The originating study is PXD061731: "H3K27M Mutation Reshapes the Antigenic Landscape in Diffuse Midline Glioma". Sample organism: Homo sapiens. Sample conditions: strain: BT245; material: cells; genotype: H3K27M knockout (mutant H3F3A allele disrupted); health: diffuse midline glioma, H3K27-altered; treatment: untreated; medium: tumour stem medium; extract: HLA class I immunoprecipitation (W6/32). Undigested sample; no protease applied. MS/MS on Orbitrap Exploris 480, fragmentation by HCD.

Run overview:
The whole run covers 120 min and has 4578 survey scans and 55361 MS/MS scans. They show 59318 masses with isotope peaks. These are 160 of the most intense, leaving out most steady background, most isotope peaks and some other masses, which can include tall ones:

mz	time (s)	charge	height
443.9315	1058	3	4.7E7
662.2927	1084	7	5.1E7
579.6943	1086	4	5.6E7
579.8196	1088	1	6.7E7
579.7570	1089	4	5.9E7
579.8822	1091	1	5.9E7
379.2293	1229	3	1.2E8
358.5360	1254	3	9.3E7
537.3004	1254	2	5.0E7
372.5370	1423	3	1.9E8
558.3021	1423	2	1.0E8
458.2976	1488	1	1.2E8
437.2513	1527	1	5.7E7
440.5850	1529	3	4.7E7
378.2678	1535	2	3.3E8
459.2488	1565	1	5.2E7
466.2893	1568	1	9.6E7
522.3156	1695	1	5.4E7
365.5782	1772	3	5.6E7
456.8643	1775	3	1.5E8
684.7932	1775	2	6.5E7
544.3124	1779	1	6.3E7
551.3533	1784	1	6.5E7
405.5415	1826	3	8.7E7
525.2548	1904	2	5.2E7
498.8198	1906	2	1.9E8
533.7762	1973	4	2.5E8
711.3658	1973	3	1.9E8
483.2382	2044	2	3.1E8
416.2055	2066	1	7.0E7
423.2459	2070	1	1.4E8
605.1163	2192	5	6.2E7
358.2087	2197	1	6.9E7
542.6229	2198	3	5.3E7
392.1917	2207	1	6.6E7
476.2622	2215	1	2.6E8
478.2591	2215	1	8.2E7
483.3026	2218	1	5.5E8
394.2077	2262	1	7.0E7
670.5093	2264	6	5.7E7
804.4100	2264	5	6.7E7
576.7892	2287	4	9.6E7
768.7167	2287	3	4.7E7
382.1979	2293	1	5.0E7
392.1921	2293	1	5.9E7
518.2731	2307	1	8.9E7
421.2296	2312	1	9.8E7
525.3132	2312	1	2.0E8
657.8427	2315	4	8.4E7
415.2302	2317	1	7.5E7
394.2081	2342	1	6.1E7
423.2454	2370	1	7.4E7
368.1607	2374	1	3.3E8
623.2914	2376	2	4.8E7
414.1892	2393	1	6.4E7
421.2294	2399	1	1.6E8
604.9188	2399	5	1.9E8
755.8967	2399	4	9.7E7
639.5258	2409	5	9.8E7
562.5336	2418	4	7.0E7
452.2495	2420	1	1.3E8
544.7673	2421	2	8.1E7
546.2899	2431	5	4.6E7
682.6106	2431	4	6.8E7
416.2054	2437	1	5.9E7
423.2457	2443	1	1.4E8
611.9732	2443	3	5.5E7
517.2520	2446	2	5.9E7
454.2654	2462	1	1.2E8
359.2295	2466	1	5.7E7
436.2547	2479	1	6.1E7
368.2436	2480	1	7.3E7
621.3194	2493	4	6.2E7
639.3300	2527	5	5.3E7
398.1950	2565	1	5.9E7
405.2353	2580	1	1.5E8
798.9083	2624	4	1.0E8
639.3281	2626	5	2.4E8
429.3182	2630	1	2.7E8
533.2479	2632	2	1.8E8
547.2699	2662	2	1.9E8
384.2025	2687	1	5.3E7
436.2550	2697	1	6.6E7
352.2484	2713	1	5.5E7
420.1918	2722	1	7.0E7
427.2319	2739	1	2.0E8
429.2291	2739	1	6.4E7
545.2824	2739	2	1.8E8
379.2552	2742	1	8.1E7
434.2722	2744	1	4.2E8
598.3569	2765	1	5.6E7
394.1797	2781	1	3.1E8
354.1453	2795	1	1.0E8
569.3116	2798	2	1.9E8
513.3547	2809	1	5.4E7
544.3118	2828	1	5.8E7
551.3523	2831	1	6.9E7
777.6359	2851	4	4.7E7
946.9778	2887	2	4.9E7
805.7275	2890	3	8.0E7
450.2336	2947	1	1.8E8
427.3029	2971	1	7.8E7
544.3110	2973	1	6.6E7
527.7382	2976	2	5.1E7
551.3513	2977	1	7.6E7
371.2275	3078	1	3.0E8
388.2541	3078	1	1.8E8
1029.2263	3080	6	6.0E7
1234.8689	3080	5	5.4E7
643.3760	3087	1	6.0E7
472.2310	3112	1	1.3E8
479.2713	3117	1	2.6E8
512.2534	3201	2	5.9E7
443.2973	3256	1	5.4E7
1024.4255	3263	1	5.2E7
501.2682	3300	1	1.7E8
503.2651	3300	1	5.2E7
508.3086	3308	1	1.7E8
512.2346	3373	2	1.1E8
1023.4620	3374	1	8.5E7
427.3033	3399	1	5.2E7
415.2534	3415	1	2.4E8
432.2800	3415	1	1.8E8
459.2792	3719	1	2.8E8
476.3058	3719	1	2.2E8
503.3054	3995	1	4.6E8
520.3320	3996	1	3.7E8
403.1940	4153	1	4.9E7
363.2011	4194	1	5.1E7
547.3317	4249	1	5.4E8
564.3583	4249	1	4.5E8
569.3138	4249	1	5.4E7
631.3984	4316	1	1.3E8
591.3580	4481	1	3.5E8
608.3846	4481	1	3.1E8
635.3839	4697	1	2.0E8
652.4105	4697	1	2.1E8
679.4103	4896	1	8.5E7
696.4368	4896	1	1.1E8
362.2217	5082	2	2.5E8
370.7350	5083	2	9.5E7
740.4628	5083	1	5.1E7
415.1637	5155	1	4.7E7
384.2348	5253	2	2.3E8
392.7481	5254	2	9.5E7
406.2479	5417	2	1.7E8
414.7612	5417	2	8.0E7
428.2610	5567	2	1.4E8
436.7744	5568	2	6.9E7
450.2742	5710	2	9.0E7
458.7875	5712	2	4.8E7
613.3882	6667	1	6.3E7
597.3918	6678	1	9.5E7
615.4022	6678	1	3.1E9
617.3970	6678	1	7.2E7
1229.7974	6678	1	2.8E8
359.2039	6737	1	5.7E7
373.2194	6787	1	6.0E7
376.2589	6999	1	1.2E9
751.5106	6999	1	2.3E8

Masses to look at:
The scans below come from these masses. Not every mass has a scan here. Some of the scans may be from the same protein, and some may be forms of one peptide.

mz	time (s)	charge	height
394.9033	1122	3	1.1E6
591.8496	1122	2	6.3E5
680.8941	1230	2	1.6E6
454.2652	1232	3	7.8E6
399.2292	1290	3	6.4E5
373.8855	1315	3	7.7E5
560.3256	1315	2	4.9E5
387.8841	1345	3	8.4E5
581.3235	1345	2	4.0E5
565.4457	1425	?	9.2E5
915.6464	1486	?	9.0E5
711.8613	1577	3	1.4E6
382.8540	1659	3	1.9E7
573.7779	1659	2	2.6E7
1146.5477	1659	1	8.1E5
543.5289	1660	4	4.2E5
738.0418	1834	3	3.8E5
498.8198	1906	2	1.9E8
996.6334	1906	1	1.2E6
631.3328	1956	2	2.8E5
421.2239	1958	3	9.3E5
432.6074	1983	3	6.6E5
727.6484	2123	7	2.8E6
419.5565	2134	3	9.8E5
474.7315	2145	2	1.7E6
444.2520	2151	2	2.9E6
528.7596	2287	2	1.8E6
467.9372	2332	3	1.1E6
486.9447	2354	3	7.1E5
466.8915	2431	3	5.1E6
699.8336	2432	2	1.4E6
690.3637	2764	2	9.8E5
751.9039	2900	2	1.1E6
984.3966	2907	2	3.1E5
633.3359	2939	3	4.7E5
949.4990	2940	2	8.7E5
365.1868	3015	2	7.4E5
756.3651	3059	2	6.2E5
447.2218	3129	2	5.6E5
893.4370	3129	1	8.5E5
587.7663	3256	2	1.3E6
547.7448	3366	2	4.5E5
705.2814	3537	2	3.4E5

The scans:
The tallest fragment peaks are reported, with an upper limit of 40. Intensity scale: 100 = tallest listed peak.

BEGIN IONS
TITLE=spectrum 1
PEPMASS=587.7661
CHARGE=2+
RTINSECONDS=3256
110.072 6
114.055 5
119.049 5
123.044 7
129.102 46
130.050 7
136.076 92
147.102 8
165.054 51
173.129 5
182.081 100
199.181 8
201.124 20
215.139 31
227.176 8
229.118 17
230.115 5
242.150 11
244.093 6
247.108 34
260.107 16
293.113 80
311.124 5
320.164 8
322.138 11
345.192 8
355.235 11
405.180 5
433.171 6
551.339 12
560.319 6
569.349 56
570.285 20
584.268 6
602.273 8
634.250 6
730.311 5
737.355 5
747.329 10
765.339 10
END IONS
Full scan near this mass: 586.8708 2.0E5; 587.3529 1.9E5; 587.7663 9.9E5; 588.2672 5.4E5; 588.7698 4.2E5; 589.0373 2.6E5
Proposed sequence: LSDQTGYVEY [0.99]
From: Protein tweety homolog 2 (TTYH2, Q9BSA4)
Labelled peaks:
136.08 immonium Y
173.13 a2
182.08 y1
201.12 b2
229.12 int. VE
230.12 int. QT
244.09 int. DQ
293.11 y2-H2O
311.12 y2
322.14 int. TGY
584.27 b6-H2O
602.27 b6
747.33 b7-H2O
765.34 b7

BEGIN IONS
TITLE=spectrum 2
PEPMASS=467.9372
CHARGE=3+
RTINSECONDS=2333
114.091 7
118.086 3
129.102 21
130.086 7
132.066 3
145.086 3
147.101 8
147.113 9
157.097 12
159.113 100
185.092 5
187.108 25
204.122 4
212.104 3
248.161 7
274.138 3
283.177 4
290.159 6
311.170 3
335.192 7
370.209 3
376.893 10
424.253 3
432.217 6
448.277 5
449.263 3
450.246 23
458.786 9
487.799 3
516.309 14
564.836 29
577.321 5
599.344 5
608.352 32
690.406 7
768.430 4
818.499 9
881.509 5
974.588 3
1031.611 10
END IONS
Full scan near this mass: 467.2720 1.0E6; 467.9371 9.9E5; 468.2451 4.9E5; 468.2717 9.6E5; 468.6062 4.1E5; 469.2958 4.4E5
Proposed sequence: SVSPGGVKLEISTK [0.99]
From: Band 4.1-like protein 3 (EPB41L3, Q9Y2J2)
Labelled peaks:
129.10 y1-H2O
130.09 y1-NH3
147.11 y1
157.10 int. GV
159.11 a2
185.09 int. SP
187.11 b2
212.10 int. PGG
248.16 y2
274.14 b3
311.17 int. PGGV
335.19 y3
376.89 y11+++
448.28 y4
487.80 y9++
516.31 y10++
564.84 y11++
577.32 y5
599.34 y12-H2O++
608.35 y12++
690.41 y6
818.50 y7
974.59 y9
1031.61 y10

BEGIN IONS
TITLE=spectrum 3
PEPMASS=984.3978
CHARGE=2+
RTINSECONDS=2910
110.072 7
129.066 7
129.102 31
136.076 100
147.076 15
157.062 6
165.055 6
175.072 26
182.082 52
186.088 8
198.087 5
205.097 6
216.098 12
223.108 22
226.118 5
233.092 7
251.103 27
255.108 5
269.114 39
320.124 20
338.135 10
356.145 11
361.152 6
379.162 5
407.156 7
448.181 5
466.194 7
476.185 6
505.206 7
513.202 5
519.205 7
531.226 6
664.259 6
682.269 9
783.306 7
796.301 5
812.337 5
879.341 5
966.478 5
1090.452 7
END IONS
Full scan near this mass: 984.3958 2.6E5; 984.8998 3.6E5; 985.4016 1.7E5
Proposed sequence: YSQSTDTSGYGQSSYSSY [0.99]
From: RNA-binding protein FUS (FUS, P35637)
Labelled peaks:
136.08 immonium Y
147.08 int. SS-CO
157.06 int. SS-H2O
175.07 int. SS
182.08 y1
186.09 int. GQ
198.09 int. SQ-H2O
216.10 int. SQ
223.11 a2
233.09 b2-H2O
251.10 b2
269.11 y2
338.14 y3-H2O
356.15 y3
361.15 b3-H2O
379.16 b3
448.18 b4-H2O
466.19 b4
519.21 y4
664.26 b6-H2O
682.27 b6

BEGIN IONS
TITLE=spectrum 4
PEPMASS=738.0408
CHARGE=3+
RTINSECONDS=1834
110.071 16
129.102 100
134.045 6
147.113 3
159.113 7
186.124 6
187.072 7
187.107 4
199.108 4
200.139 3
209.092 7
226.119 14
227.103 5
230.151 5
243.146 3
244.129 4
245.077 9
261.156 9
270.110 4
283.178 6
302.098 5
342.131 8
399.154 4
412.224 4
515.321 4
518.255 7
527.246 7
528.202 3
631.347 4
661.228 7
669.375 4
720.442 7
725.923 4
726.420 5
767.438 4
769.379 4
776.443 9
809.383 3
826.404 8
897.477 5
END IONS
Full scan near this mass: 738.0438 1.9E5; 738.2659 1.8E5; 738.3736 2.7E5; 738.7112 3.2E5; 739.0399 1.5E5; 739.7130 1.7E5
Proposed sequence: SVTKVVVHKETEITPEDGED [0.90]
From: Band 4.1-like protein 3 (EPB41L3, Q9Y2J2)
Labelled peaks:
110.07 immonium H
134.05 y1
159.11 a2
187.11 b2
245.08 y2-H2O
302.10 y3-H2O
342.13 int. PED
399.15 int. PEDG
515.32 b5
661.23 y6
669.38 b12++
725.92 b13++
726.42 b13++ isotope
767.44 b14-H2O++
776.44 b14++

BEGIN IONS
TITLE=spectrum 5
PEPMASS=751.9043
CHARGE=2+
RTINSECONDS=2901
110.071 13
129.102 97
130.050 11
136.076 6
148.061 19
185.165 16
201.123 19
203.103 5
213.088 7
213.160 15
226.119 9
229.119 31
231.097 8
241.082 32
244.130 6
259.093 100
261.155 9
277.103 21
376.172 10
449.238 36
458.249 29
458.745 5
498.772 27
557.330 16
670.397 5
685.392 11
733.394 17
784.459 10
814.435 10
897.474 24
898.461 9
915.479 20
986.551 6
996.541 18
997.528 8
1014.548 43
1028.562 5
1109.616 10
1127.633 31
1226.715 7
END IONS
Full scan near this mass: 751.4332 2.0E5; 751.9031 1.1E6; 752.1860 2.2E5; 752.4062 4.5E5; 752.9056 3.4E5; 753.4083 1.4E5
Proposed sequence: TEKVVQETVLVEE [0.99]
From: Band 4.1-like protein 3 (EPB41L3, Q9Y2J2)
Labelled peaks:
130.05 y1-H2O
148.06 y1
185.17 int. VL-CO
201.12 int. TV
203.10 a2
213.09 b2-H2O
213.16 int. VL
229.12 int. VE
231.10 b2
259.09 y2-H2O
277.10 y2
376.17 y3
449.24 b8-H2O++
458.25 b8++
498.77 b9-H2O++
557.33 b5
685.39 b6
814.44 b7
897.47 b8-H2O
898.46 b8-NH3
915.48 b8
986.55 a9
996.54 b9-H2O
997.53 b9-NH3
1014.55 b9
1109.62 b10-H2O
1127.63 b10
1226.72 b11

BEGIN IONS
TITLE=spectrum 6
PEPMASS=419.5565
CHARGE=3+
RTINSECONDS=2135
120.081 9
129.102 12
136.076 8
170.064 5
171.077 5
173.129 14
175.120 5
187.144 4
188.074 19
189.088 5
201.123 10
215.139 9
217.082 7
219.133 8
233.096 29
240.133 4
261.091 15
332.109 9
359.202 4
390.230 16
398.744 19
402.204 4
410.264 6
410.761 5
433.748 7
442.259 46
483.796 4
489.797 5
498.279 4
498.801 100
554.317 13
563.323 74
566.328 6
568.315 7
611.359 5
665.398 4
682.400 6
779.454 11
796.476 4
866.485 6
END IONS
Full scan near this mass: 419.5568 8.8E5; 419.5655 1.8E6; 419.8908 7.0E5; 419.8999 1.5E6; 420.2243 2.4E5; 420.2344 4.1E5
Proposed sequence: ITDDFVKQKY [0.90]
From: Melanoma-associated antigen D4 (MAGED4, Q96JG8)
Labelled peaks:
120.08 immonium F
136.08 immonium Y
187.14 a2
215.14 b2
566.33 y4
665.40 y5

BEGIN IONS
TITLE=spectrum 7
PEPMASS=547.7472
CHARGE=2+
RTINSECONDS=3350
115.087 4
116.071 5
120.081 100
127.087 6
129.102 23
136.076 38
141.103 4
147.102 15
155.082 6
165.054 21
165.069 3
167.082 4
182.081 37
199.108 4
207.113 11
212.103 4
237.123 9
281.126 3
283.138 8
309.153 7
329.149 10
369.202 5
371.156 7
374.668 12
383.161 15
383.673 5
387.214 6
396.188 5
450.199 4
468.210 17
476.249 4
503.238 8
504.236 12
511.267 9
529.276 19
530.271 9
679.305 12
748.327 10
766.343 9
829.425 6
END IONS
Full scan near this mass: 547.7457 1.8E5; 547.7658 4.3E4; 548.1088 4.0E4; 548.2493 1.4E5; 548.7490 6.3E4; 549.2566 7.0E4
Proposed sequence: PTDGPPNSFY [0.99]
From: F-box/WD repeat-containing protein 11 (FBXW11, Q9UKB1)
Labelled peaks:
120.08 immonium F
127.09 int. GP-CO
136.08 immonium Y
155.08 int. GP
182.08 y1
199.11 b2
212.10 int. PN
329.15 y2
371.16 b4
396.19 int. PPNS
450.20 b5-H2O
468.21 b5
679.31 b7
748.33 b8-H2O
766.34 b8

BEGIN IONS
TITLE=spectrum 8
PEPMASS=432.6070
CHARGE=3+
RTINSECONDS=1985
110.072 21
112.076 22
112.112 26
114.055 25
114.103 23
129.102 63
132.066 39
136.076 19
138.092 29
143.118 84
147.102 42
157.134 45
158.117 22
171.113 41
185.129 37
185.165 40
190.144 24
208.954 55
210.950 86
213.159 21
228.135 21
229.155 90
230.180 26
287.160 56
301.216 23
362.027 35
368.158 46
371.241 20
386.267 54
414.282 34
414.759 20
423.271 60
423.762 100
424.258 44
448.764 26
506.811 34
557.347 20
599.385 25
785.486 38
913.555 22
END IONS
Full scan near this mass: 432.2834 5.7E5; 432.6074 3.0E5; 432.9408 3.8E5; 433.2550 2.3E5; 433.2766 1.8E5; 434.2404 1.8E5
Proposed sequence: VAIVQSVKNKPL [0.99]
From: Annexin A6 (ANXA6, P08133)
Labelled peaks:
143.12 a2
171.11 b2
229.16 y2
371.24 int. KNK
448.76 y8-NH3++
506.81 y9++
599.39 y5
785.49 y7
913.56 y8

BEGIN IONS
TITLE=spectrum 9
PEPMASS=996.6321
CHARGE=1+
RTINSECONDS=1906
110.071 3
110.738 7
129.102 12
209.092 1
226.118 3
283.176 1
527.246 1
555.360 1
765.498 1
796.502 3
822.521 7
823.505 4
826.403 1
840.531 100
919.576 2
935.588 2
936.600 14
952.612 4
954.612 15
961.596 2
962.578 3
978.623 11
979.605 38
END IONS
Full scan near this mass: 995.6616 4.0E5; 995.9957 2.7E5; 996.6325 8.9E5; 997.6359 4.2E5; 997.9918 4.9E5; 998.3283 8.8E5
Proposed sequence: RTIAPIIGR [0.98]
From: Cell division cycle 5-like protein (CDC5L, Q99459)
Labelled peaks:
555.36 y5
765.50 b7
822.52 b8
823.51 y8-NH3
840.53 y8
978.62 prec-H2O
979.61 prec-NH3

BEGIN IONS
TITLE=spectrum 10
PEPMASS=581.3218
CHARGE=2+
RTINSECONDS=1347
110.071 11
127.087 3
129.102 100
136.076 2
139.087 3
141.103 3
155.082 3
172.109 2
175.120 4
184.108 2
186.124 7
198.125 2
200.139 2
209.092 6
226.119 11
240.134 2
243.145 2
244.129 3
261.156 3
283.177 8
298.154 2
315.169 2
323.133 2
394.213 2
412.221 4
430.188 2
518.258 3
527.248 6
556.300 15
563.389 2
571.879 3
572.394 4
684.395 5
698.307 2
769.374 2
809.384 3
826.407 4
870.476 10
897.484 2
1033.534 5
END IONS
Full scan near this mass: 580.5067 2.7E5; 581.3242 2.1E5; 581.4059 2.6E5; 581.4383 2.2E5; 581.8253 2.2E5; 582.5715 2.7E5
Proposed sequence: KYWKPFHR [0.99]
From: DNA ligase 4 (LIG4, P49917)
Labelled peaks:
110.07 immonium H
136.08 immonium Y
175.12 y1
556.30 y4
684.40 y5
870.48 y6
1033.53 y7

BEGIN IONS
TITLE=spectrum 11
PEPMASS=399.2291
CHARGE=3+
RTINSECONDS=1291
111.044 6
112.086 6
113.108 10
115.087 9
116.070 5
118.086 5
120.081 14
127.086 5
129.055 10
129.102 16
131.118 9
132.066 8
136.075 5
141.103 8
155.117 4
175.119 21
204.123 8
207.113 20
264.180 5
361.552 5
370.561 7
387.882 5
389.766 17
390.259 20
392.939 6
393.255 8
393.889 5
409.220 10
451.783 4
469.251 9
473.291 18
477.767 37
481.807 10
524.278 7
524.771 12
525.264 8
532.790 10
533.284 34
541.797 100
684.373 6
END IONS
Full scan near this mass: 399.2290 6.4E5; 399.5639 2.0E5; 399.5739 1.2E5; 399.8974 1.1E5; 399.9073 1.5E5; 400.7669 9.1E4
Proposed sequence: IQNRFKYAR [0.99]
From: ATP-citrate synthase (ACLY, P53396)
Labelled peaks:
112.09 immonium R-NH3
120.08 immonium F
136.08 immonium Y
175.12 y1
409.22 y3
469.25 y7-NH3++
477.77 y7++
533.28 y8-NH3++
541.80 y8++

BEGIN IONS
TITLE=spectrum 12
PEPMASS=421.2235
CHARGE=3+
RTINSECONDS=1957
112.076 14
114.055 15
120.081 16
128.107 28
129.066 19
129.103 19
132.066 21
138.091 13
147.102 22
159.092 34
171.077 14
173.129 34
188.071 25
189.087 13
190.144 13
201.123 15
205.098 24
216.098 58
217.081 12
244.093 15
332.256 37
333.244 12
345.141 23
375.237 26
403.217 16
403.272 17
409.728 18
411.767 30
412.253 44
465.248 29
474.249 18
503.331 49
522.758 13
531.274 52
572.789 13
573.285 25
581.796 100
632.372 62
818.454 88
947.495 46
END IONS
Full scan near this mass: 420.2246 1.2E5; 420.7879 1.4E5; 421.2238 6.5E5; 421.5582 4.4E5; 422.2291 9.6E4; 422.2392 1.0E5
Proposed sequence: VTNEWEKRLS [0.99]
From: Band 4.1-like protein 3 (EPB41L3, Q9Y2J2)
Labelled peaks:
159.09 immonium W
173.13 a2
201.12 b2
216.10 int. TN
244.09 int. NE
345.14 int. TNE
375.24 y3
409.73 y6++
465.25 y7-H2O++
474.25 y7++
503.33 y4
522.76 y8-NH3++
531.27 y8++
572.79 y9-H2O++
573.29 y9-NH3++
581.80 y9++
632.37 y5
818.45 y6
947.50 y7

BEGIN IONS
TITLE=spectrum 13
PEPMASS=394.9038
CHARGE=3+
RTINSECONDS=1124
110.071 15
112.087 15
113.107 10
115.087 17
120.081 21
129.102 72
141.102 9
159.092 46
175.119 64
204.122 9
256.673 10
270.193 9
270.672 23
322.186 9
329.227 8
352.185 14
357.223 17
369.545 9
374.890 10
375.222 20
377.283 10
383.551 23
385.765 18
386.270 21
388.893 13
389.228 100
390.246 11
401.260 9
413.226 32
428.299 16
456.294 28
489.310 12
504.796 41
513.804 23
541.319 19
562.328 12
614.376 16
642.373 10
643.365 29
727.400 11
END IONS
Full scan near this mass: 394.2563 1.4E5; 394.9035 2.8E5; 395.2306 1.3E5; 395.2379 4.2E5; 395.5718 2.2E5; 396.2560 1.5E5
Proposed sequence: RINRPGWKR [0.98]
From: E3 ubiquitin-protein ligase TRIM36 (TRIM36, Q9NQ86)
Labelled peaks:
112.09 immonium R-NH3
159.09 immonium W
175.12 y1
270.19 b2
270.67 b4++
322.19 y5++
389.23 prec-NH3+++
504.80 b8++
513.80 y8++
643.37 y5

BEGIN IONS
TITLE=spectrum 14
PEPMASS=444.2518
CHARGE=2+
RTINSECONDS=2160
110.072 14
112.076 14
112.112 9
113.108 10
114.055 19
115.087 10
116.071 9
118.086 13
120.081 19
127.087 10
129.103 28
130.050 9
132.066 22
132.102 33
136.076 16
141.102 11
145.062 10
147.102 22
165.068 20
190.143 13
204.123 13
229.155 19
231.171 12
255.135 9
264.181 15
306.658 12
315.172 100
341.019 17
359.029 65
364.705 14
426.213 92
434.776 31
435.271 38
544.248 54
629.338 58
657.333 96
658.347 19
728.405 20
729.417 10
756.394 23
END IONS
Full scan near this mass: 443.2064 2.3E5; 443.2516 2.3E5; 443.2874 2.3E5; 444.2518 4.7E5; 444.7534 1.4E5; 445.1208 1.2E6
Proposed sequence: ASDRNIVL [0.80]
From: DDB1- and CUL4-associated factor 13 (DCAF13, Q9NV06), if the peptide is right
Labelled peaks:
132.10 y1
231.17 y2
544.25 b5
629.34 a6
657.33 b6
728.41 a7
756.39 b7

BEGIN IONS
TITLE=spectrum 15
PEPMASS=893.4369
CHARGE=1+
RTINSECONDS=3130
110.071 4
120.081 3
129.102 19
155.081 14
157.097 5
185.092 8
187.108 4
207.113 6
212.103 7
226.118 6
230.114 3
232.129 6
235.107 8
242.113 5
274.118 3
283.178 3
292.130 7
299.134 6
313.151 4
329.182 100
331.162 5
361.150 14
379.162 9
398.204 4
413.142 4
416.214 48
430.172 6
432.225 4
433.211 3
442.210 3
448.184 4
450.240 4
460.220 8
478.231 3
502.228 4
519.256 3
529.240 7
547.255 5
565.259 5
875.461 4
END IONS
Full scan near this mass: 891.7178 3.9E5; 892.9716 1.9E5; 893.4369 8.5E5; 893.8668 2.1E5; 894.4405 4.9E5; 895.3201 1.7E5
Proposed sequence: SFGSVSPGGV [0.98]
From: Band 4.1-like protein 3 (EPB41L3, Q9Y2J2)
Labelled peaks:
120.08 immonium F
155.08 int. PG
157.10 y2-H2O
185.09 int. SP
187.11 int. SV
207.11 a2
212.10 int. PGG
232.13 y3
235.11 b2
242.11 int. SPG
292.13 b3
299.13 int. SPGG
329.18 y4
331.16 int. GSVS
379.16 b4
398.20 y5-H2O
416.21 y5
460.22 b5-H2O
478.23 b5
547.26 b6-H2O
565.26 b6

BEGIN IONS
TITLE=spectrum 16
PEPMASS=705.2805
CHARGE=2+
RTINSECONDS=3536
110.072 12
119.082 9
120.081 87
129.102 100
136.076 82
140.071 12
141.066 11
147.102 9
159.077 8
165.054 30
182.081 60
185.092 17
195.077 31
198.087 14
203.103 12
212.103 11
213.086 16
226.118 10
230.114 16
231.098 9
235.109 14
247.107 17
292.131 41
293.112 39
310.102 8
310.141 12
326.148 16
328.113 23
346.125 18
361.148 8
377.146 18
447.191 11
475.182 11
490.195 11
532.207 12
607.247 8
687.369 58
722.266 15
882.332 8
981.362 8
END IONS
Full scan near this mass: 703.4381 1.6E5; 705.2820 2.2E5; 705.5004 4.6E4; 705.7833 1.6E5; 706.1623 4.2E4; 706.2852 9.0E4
Proposed sequence: ETDFGGDYGGTQY [0.99]
From: Mediator of RNA polymerase II transcription subunit 25 (MED25, Q71SY5)
Labelled peaks:
120.08 immonium F
136.08 immonium Y
141.07 int. GT-H2O
159.08 int. GT
182.08 y1
203.10 a2
212.10 int. TQ-H2O
213.09 b2-H2O
230.11 int. TQ
231.10 b2
292.13 y2-H2O
293.11 y2-NH3
310.14 y2
328.11 b3-H2O
346.13 b3
377.15 int. DFGG
475.18 b4-H2O
532.21 b5-H2O
722.27 b7
981.36 b10-H2O

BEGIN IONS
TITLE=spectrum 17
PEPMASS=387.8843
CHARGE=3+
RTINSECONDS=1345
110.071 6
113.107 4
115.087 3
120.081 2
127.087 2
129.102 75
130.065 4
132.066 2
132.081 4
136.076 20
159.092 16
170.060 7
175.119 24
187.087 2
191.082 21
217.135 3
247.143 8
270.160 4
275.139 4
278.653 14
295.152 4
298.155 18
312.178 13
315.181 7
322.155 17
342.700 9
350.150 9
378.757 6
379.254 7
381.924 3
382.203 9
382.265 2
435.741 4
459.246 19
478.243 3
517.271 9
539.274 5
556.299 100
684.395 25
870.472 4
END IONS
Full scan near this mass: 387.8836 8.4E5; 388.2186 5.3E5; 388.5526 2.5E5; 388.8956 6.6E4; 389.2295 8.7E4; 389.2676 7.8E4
Same neutral mass as scan 10, at another charge and at about the same time. Recurring here: that scan's y1, y4, y5 and y6.
Proposed sequence: KYWKPFHR [0.99]
From: DNA ligase 4 (LIG4, P49917)
Labelled peaks:
110.07 immonium H
120.08 immonium F
136.08 immonium Y
159.09 immonium W
175.12 y1
275.14 b2-NH3
278.65 y4++
295.15 y2-NH3
312.18 y2
315.18 int. WK
322.16 int. YW-CO
342.70 y5++
350.15 int. YW
382.20 prec-NH3+++
435.74 y6++
459.25 y3
478.24 b3
517.27 y7++
539.27 y4-NH3
556.30 y4
684.40 y5
870.47 y6

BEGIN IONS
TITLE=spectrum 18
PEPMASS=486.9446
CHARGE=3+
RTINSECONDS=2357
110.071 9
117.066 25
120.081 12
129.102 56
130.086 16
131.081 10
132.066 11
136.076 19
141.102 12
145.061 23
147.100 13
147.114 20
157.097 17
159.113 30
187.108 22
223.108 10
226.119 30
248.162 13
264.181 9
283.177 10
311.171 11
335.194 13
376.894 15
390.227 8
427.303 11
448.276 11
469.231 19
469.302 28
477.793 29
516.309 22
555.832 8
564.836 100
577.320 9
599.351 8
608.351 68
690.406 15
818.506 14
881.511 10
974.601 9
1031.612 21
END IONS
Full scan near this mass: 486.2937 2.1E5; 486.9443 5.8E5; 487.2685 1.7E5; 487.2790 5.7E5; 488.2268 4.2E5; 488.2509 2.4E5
Against scan 2, the neutral mass is about 57.02 Da heavier. Shared peaks include scan 2's y5, y6, y7, y9, y10, y10++, y11++ and y12++.
Proposed sequence: GSVSPGGVKLEISTK [0.99]
From: Band 4.1-like protein 3 (EPB41L3, Q9Y2J2)
Labelled peaks:
117.07 a2
129.10 y1-H2O
130.09 y1-NH3
145.06 b2
147.11 y1
157.10 int. GV
159.11 int. SV-CO
187.11 int. SV
226.12 b3-H2O
248.16 y2
311.17 int. PGGV
335.19 y3
448.28 y4
516.31 y10++
555.83 y11-H2O++
564.84 y11++
577.32 y5
599.35 y12-H2O++
608.35 y12++
690.41 y6
818.51 y7
974.60 y9
1031.61 y10

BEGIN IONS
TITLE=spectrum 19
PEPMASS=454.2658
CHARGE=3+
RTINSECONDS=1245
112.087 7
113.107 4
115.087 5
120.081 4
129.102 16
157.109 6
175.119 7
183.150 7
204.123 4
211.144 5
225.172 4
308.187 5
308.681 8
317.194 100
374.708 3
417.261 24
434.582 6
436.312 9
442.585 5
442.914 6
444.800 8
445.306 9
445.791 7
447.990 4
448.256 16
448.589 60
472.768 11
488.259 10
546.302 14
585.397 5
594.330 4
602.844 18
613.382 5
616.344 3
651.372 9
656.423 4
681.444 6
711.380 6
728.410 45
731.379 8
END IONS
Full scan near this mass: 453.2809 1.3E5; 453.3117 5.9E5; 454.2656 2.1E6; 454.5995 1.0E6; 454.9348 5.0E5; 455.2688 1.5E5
Proposed sequence: RIFPVDKSRSR [0.99]
From: DDB1- and CUL4-associated factor 13 (DCAF13, Q9NV06)
Labelled peaks:
112.09 immonium R-NH3
120.08 immonium F
157.11 y1-H2O
175.12 y1
308.19 y5-H2O++
308.68 y5-NH3++
317.19 y5++
374.71 y6++
417.26 b3
448.59 prec-NH3+++
472.77 y8++
488.26 y4-NH3
546.30 y9++
594.33 y10-NH3++
602.84 y10++
613.38 b5
711.38 b6-NH3
728.41 b6
731.38 y6-NH3

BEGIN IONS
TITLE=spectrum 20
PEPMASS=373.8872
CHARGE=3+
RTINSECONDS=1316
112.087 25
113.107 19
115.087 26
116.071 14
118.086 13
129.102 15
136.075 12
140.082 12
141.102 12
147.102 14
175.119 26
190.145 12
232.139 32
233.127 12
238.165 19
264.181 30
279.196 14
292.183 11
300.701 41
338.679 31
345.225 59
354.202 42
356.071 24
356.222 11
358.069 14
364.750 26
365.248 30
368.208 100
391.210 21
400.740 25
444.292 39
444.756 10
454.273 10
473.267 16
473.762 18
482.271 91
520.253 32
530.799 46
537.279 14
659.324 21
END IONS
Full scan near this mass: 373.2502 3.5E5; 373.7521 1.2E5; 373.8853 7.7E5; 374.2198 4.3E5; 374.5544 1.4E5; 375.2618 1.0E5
Proposed sequence: RYAERVLGR [0.99]
From: Nuclear prelamin A recognition factor (NARF, Q9UHQ1)
Labelled peaks:
112.09 immonium R-NH3
136.08 immonium Y
175.12 y1
232.14 y2
300.70 y5++
338.68 b5++
345.23 y3
368.21 prec-NH3+++
391.21 b3
400.74 y7++
444.29 y4
444.76 b7++
473.27 b8++
473.76 y8-NH3++
482.27 y8++
520.25 b4
659.32 b5-NH3

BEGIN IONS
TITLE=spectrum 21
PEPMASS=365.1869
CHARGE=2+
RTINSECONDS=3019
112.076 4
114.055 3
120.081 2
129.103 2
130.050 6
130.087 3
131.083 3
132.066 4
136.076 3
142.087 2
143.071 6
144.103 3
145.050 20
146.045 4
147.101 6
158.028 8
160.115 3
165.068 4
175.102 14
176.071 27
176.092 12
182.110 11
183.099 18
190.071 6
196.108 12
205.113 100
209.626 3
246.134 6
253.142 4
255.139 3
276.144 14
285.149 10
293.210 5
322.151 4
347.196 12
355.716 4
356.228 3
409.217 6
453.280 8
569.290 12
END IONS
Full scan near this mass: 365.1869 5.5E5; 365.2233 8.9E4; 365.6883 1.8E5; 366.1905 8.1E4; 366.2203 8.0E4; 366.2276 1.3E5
Proposed sequence: unknown

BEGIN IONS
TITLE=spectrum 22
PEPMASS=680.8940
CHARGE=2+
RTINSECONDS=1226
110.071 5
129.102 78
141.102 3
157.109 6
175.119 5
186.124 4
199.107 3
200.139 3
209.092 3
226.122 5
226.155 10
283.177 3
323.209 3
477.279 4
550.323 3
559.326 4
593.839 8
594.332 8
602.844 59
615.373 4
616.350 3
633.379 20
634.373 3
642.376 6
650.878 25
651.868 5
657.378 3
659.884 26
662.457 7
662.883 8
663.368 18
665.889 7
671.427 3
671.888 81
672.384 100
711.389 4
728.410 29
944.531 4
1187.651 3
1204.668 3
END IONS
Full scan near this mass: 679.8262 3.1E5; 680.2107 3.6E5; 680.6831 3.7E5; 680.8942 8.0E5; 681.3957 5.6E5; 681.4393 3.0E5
Same neutral mass as scan 19, in a different charge state and at about the same time. Shared peaks include scan 19's b6, y1 and y10++.
Proposed sequence: RIFPVDKSRSR [0.99]
From: DDB1- and CUL4-associated factor 13 (DCAF13, Q9NV06)
Labelled peaks:
157.11 y1-H2O
175.12 y1
550.32 b9++
593.84 b10++
594.33 y10-NH3++
602.84 y10++
615.37 y5-H2O
616.35 y5-NH3
633.38 y5
671.89 prec-H2O++
672.38 prec-NH3++
711.39 b6-NH3
728.41 b6
944.53 y8
1187.65 y10-NH3

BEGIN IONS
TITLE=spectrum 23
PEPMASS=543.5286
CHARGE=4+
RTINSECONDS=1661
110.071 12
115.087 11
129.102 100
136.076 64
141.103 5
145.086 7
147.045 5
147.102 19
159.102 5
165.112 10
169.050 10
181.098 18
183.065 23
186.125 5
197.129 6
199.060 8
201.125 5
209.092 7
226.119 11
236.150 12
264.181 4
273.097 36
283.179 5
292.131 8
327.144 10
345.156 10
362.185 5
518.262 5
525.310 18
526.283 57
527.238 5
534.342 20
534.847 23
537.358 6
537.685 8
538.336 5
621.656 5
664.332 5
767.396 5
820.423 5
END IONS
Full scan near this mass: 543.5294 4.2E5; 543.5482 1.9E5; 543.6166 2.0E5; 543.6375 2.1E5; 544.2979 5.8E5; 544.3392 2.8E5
Proposed sequence: YQQLEDDKLSQKSSSSKLS [0.60]
From: Band 4.1-like protein 3 (EPB41L3, Q9Y2J2), if the peptide is right
Labelled peaks:
136.08 immonium Y
165.11 y3-H2O++
201.13 y2-H2O
292.13 b2

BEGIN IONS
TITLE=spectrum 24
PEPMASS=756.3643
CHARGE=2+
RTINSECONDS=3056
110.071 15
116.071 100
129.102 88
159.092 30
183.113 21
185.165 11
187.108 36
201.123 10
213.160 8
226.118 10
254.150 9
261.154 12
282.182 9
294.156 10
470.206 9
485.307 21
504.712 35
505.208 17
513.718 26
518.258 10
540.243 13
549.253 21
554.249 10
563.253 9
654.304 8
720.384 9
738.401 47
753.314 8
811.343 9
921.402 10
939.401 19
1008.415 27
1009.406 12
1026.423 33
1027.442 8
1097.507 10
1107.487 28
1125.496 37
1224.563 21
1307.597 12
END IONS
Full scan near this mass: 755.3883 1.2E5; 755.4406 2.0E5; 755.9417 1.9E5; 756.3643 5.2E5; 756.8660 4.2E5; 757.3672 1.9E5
Proposed sequence: WSVDHGEQSVVTAP [0.99]
From: TGF-beta-activated kinase 1 and MAP3K7-binding protein 1 (TAB1, Q15750)
Labelled peaks:
110.07 immonium H
116.07 y1
159.09 immonium W
183.11 int. VT-H2O
187.11 y2
201.12 int. VT
470.21 b8++
504.71 b9-H2O++
505.21 b9-NH3++
513.72 b9++
554.25 b10-H2O++
563.25 b10++
654.30 b12-H2O++
811.34 b7
939.40 b8
1008.42 b9-H2O
1009.41 b9-NH3
1026.42 b9
1097.51 a10
1107.49 b10-H2O
1125.50 b10
1224.56 b11
1307.60 b12-H2O

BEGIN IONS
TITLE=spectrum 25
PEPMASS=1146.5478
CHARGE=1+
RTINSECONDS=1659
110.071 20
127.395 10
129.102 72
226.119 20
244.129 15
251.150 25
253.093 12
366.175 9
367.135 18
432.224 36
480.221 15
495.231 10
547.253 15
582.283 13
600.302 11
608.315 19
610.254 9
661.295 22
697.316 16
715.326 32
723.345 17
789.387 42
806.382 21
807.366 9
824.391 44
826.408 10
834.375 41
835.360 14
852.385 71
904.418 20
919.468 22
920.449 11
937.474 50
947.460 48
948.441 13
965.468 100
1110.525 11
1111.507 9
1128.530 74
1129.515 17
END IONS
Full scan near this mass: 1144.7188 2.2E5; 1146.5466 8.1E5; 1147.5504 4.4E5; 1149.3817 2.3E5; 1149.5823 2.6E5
Proposed sequence: EIDKNDHLY [0.99]
From: Melanoma-associated antigen D2 (MAGED2, Q9UNF1)
Labelled peaks:
110.07 immonium H
244.13 int. DK
251.15 int. HL
253.09 int. DH
366.18 int. DHL
367.14 int. NDH
432.22 y3
480.22 int. NDHL
495.23 int. KNDH
547.25 y4
582.28 b5-H2O
600.30 b5
661.30 y5
697.32 b6-H2O
715.33 b6
789.39 y6
824.39 a7
834.38 b7-H2O
835.36 b7-NH3
852.39 b7
904.42 y7
937.47 a8
947.46 b8-H2O
948.44 b8-NH3
965.47 b8
1128.53 prec-H2O
1129.52 prec-NH3

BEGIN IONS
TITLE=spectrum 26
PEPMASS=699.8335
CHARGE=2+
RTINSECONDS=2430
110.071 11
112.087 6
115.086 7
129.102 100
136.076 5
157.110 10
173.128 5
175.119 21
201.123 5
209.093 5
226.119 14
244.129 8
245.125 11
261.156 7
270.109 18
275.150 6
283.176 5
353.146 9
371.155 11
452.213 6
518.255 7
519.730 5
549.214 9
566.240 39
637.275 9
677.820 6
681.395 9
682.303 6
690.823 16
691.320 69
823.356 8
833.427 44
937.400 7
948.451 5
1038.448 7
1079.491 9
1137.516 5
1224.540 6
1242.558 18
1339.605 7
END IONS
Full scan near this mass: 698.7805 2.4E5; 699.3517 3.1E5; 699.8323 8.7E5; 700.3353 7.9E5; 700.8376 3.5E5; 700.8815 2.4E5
Proposed sequence: RYMDAWNTVSR [0.99]
From: Mitochondrial import inner membrane translocase subunit Tim13 (TIMM13, Q9Y5L4)
Labelled peaks:
112.09 immonium R-NH3
136.08 immonium Y
157.11 y1-H2O
173.13 int. TV-CO
175.12 y1
201.12 int. TV
245.13 y2-NH3
519.73 b8++
549.21 b4-NH3
566.24 b4
637.28 b5
690.82 prec-H2O++
691.32 prec-NH3++
823.36 b6
833.43 y7
937.40 b7
948.45 y8
1038.45 b8
1079.49 y9
1137.52 b9
1224.54 b10
1242.56 y10

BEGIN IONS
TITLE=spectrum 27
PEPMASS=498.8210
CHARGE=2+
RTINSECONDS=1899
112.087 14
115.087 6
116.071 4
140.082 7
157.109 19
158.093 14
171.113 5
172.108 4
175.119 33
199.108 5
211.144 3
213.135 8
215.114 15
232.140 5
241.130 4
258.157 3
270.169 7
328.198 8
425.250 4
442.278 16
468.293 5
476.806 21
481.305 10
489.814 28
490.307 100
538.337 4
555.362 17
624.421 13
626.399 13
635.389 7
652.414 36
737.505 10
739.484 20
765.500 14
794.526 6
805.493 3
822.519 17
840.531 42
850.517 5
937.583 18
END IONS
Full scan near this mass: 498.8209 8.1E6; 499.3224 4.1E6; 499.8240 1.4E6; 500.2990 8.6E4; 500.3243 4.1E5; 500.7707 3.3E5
Same neutral mass as scan 9, at another charge and at about the same time. Shared peaks include that scan's b7, b8, y5 and y8.
Proposed sequence: RTIAPIIGR [0.99]
From: Cell division cycle 5-like protein (CDC5L, Q99459)
Labelled peaks:
112.09 immonium R-NH3
157.11 y1-H2O
158.09 y1-NH3
171.11 int. IG
175.12 y1
211.14 int. PI
215.11 y2-NH3
232.14 y2
241.13 b2-NH3
258.16 b2
270.17 b5++
328.20 y3-NH3
425.25 b4-NH3
442.28 b4
489.81 prec-H2O++
490.31 prec-NH3++
538.34 y5-NH3
555.36 y5
624.42 a6
626.40 y6
635.39 b6-NH3
652.41 b6
737.51 a7
739.48 y7
765.50 b7
794.53 a8
805.49 b8-NH3
822.52 b8
840.53 y8

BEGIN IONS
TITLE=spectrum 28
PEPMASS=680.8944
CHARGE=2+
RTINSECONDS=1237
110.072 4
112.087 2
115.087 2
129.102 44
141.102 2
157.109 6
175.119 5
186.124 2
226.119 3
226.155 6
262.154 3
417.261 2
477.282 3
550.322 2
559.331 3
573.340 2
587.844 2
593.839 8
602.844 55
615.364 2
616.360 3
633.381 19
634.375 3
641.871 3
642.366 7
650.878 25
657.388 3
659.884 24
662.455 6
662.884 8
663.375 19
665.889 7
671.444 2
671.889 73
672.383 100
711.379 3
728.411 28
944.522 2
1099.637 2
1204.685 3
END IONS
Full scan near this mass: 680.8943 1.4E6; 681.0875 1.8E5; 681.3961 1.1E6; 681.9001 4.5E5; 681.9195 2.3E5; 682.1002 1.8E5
Same precursor as scan 22 and at about the same time. The peaks in common include scan 22's b6, b9++, b10++, y1, y5, y8 and y10++.
Proposed sequence: RIFPVDKSRSR [0.99]
From: DDB1- and CUL4-associated factor 13 (DCAF13, Q9NV06)
Labelled peaks:
112.09 immonium R-NH3
157.11 y1-H2O
175.12 y1
262.15 y2
417.26 b3
550.32 b9++
593.84 b10++
602.84 y10++
615.36 y5-H2O
633.38 y5
671.89 prec-H2O++
672.38 prec-NH3++
711.38 b6-NH3
728.41 b6
944.52 y8
1099.64 b9
1204.69 y10

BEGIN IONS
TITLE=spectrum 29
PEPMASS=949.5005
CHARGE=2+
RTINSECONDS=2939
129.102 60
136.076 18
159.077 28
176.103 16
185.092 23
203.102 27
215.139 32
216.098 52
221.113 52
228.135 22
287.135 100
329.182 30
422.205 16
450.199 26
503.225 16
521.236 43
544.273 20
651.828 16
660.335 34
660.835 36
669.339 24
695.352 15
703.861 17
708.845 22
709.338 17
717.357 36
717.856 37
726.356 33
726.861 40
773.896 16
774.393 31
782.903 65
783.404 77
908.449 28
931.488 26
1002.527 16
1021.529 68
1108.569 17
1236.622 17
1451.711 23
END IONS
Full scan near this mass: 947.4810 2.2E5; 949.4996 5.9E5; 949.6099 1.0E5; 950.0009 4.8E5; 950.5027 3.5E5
Proposed sequence: TGQYATTKGISQTNLITT [0.99]
From: Band 4.1-like protein 3 (EPB41L3, Q9Y2J2)
Labelled peaks:
136.08 immonium Y
159.08 b2
203.10 y2-H2O
215.14 int. IT
216.10 int. SQ
221.11 y2
228.14 int. NL
287.14 b3
329.18 int. ISQ
422.21 a4
450.20 b4
503.23 b5-H2O
521.24 b5
660.34 b13-H2O++
660.84 b13-H2O++ isotope
669.34 b13++
717.36 b14-H2O++
717.86 b14-H2O++ isotope
726.36 b14++
726.86 b14++ isotope
773.90 b15-H2O++
774.39 b15-NH3++
782.90 b15++
783.40 b15++ isotope
908.45 b9
1021.53 b10
1108.57 b11
1236.62 b12
1451.71 b14

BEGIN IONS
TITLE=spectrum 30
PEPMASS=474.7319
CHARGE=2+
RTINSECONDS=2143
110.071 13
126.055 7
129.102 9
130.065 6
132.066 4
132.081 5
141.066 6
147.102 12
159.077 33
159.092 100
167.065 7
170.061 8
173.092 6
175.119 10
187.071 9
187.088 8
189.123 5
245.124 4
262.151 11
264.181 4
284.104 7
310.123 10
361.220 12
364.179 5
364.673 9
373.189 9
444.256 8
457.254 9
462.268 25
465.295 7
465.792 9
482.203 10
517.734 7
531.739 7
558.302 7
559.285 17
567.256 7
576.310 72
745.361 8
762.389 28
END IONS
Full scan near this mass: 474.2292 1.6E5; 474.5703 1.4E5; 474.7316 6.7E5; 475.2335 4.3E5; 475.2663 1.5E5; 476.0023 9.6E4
Proposed sequence: DAWNTVSR [0.99]
From: Mitochondrial import inner membrane translocase subunit Tim13 (TIMM13, Q9Y5L4)
Labelled peaks:
159.08 a2
159.09 immonium W
175.12 y1
187.07 b2
245.12 y2-NH3
262.15 y2
361.22 y3
373.19 y6-NH3++
444.26 y4-H2O
462.27 y4
558.30 y5-H2O
559.29 y5-NH3
576.31 y5
745.36 y6-NH3
762.39 y6

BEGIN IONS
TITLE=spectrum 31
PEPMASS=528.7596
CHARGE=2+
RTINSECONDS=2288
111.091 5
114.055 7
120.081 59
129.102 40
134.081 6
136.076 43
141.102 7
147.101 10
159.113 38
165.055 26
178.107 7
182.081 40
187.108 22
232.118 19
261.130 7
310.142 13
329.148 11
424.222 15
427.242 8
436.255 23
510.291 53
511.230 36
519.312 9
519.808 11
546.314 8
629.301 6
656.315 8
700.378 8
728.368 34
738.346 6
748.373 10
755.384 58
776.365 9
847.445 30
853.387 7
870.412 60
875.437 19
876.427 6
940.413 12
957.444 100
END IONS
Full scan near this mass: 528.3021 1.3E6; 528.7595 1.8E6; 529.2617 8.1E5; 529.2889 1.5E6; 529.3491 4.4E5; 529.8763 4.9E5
Proposed sequence: VSDVRGNFY [0.99]
From: MAM domain-containing glycosylphosphatidylinositol anchor protein 1 (MDGA1, Q8NFP4)
Labelled peaks:
120.08 immonium F
136.08 immonium Y
159.11 a2
182.08 y1
187.11 b2
329.15 y2
427.24 int. VRGN
656.32 y5
700.38 a7
728.37 b7
755.38 y6
847.45 a8
853.39 y7-NH3
870.41 y7
875.44 b8
940.41 y8-NH3
957.44 y8

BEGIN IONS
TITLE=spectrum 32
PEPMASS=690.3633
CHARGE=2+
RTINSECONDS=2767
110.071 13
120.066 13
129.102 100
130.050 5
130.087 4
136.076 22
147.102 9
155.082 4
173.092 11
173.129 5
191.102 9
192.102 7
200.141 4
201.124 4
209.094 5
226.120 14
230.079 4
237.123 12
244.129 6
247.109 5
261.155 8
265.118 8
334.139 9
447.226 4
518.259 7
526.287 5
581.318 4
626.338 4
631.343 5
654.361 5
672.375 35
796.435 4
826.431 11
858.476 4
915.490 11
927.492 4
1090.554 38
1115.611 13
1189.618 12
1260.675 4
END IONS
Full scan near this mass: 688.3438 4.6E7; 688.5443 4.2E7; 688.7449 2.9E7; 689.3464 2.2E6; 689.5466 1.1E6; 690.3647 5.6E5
Proposed sequence: YTSLGPRVTDVAT [0.99]
From: Ubiquitin carboxyl-terminal hydrolase 8 (USP8, P40818)
Labelled peaks:
120.07 y1
136.08 immonium Y
173.09 y2-H2O
191.10 y2
237.12 a2
247.11 b2-H2O
265.12 b2
334.14 b3-H2O
447.23 b4-H2O
858.48 y8
915.49 y9
1090.55 b10
1115.61 y11
1189.62 b11
1260.68 b12

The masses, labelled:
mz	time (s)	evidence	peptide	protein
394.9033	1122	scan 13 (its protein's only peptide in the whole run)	RINRPGWKR	TRIM36 (rests on one peptide)
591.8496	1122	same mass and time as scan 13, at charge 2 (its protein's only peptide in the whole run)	RINRPGWKR	TRIM36 (rests on one peptide)
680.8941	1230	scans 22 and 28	RIFPVDKSRSR	DCAF13
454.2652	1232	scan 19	RIFPVDKSRSR	DCAF13
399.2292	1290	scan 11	IQNRFKYAR	ACLY
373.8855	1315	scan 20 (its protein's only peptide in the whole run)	RYAERVLGR	NARF (rests on one peptide)
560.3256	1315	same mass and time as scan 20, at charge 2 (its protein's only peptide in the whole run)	RYAERVLGR	NARF (rests on one peptide)
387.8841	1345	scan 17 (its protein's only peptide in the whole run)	KYWKPFHR	LIG4 (rests on one peptide)
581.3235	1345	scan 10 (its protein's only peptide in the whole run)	KYWKPFHR	LIG4 (rests on one peptide)
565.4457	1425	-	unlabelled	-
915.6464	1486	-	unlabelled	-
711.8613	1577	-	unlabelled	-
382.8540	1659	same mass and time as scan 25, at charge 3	EIDKNDHLY	MAGED2
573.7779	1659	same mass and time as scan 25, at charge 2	EIDKNDHLY	MAGED2
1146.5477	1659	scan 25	EIDKNDHLY	MAGED2
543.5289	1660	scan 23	YQQLEDDKLSQKSSSSKLS (uncertain)	EPB41L3, if the peptide is right
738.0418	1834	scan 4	SVTKVVVHKETEITPEDGED	EPB41L3
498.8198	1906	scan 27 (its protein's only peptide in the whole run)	RTIAPIIGR	CDC5L (rests on one peptide)
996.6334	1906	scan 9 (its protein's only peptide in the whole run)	RTIAPIIGR	CDC5L (rests on one peptide)
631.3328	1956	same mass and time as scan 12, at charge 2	VTNEWEKRLS	EPB41L3
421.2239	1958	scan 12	VTNEWEKRLS	EPB41L3
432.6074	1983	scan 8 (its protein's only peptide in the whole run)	VAIVQSVKNKPL	ANXA6 (rests on one peptide)
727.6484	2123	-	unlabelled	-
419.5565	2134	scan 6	ITDDFVKQKY	MAGED4
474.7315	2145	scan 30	DAWNTVSR	TIMM13
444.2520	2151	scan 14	ASDRNIVL (uncertain)	DCAF13, if the peptide is right
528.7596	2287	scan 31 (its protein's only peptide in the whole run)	VSDVRGNFY	MDGA1 (rests on one peptide)
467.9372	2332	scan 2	SVSPGGVKLEISTK	EPB41L3
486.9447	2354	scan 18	GSVSPGGVKLEISTK	EPB41L3
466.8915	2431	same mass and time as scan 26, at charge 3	RYMDAWNTVSR	TIMM13
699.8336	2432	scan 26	RYMDAWNTVSR	TIMM13
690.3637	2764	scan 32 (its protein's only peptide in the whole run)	YTSLGPRVTDVAT	USP8 (rests on one peptide)
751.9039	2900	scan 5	TEKVVQETVLVEE	EPB41L3
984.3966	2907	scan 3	YSQSTDTSGYGQSSYSSY	FUS
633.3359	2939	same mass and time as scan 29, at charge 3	TGQYATTKGISQTNLITT	EPB41L3
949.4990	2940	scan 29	TGQYATTKGISQTNLITT	EPB41L3
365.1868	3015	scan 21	unlabelled	-
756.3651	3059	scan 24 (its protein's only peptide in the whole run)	WSVDHGEQSVVTAP	TAB1 (rests on one peptide)
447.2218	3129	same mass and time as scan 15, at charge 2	SFGSVSPGGV	EPB41L3
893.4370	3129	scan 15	SFGSVSPGGV	EPB41L3
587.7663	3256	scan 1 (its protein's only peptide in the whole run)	LSDQTGYVEY	TTYH2 (rests on one peptide)
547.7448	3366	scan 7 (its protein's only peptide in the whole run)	PTDGPPNSFY	FBXW11 (rests on one peptide)
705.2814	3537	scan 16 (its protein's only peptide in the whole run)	ETDFGGDYGGTQY	MED25 (rests on one peptide)

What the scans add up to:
- Scans 2, 4, 5, 12, 15, 18 and 29: 7 peptides of Band 4.1-like protein 3 (EPB41L3, Q9Y2J2). These scans cover residues 450-467, 751-760, 848-860, 957-973 and 1068-1087 of its 1087 residues. Scan 23 may belong here too.
- Scans 26 and 30: 2 peptides of Mitochondrial import inner membrane translocase subunit Tim13 (TIMM13, Q9Y5L4). These scans cover residues 72-82 of its 95 residues.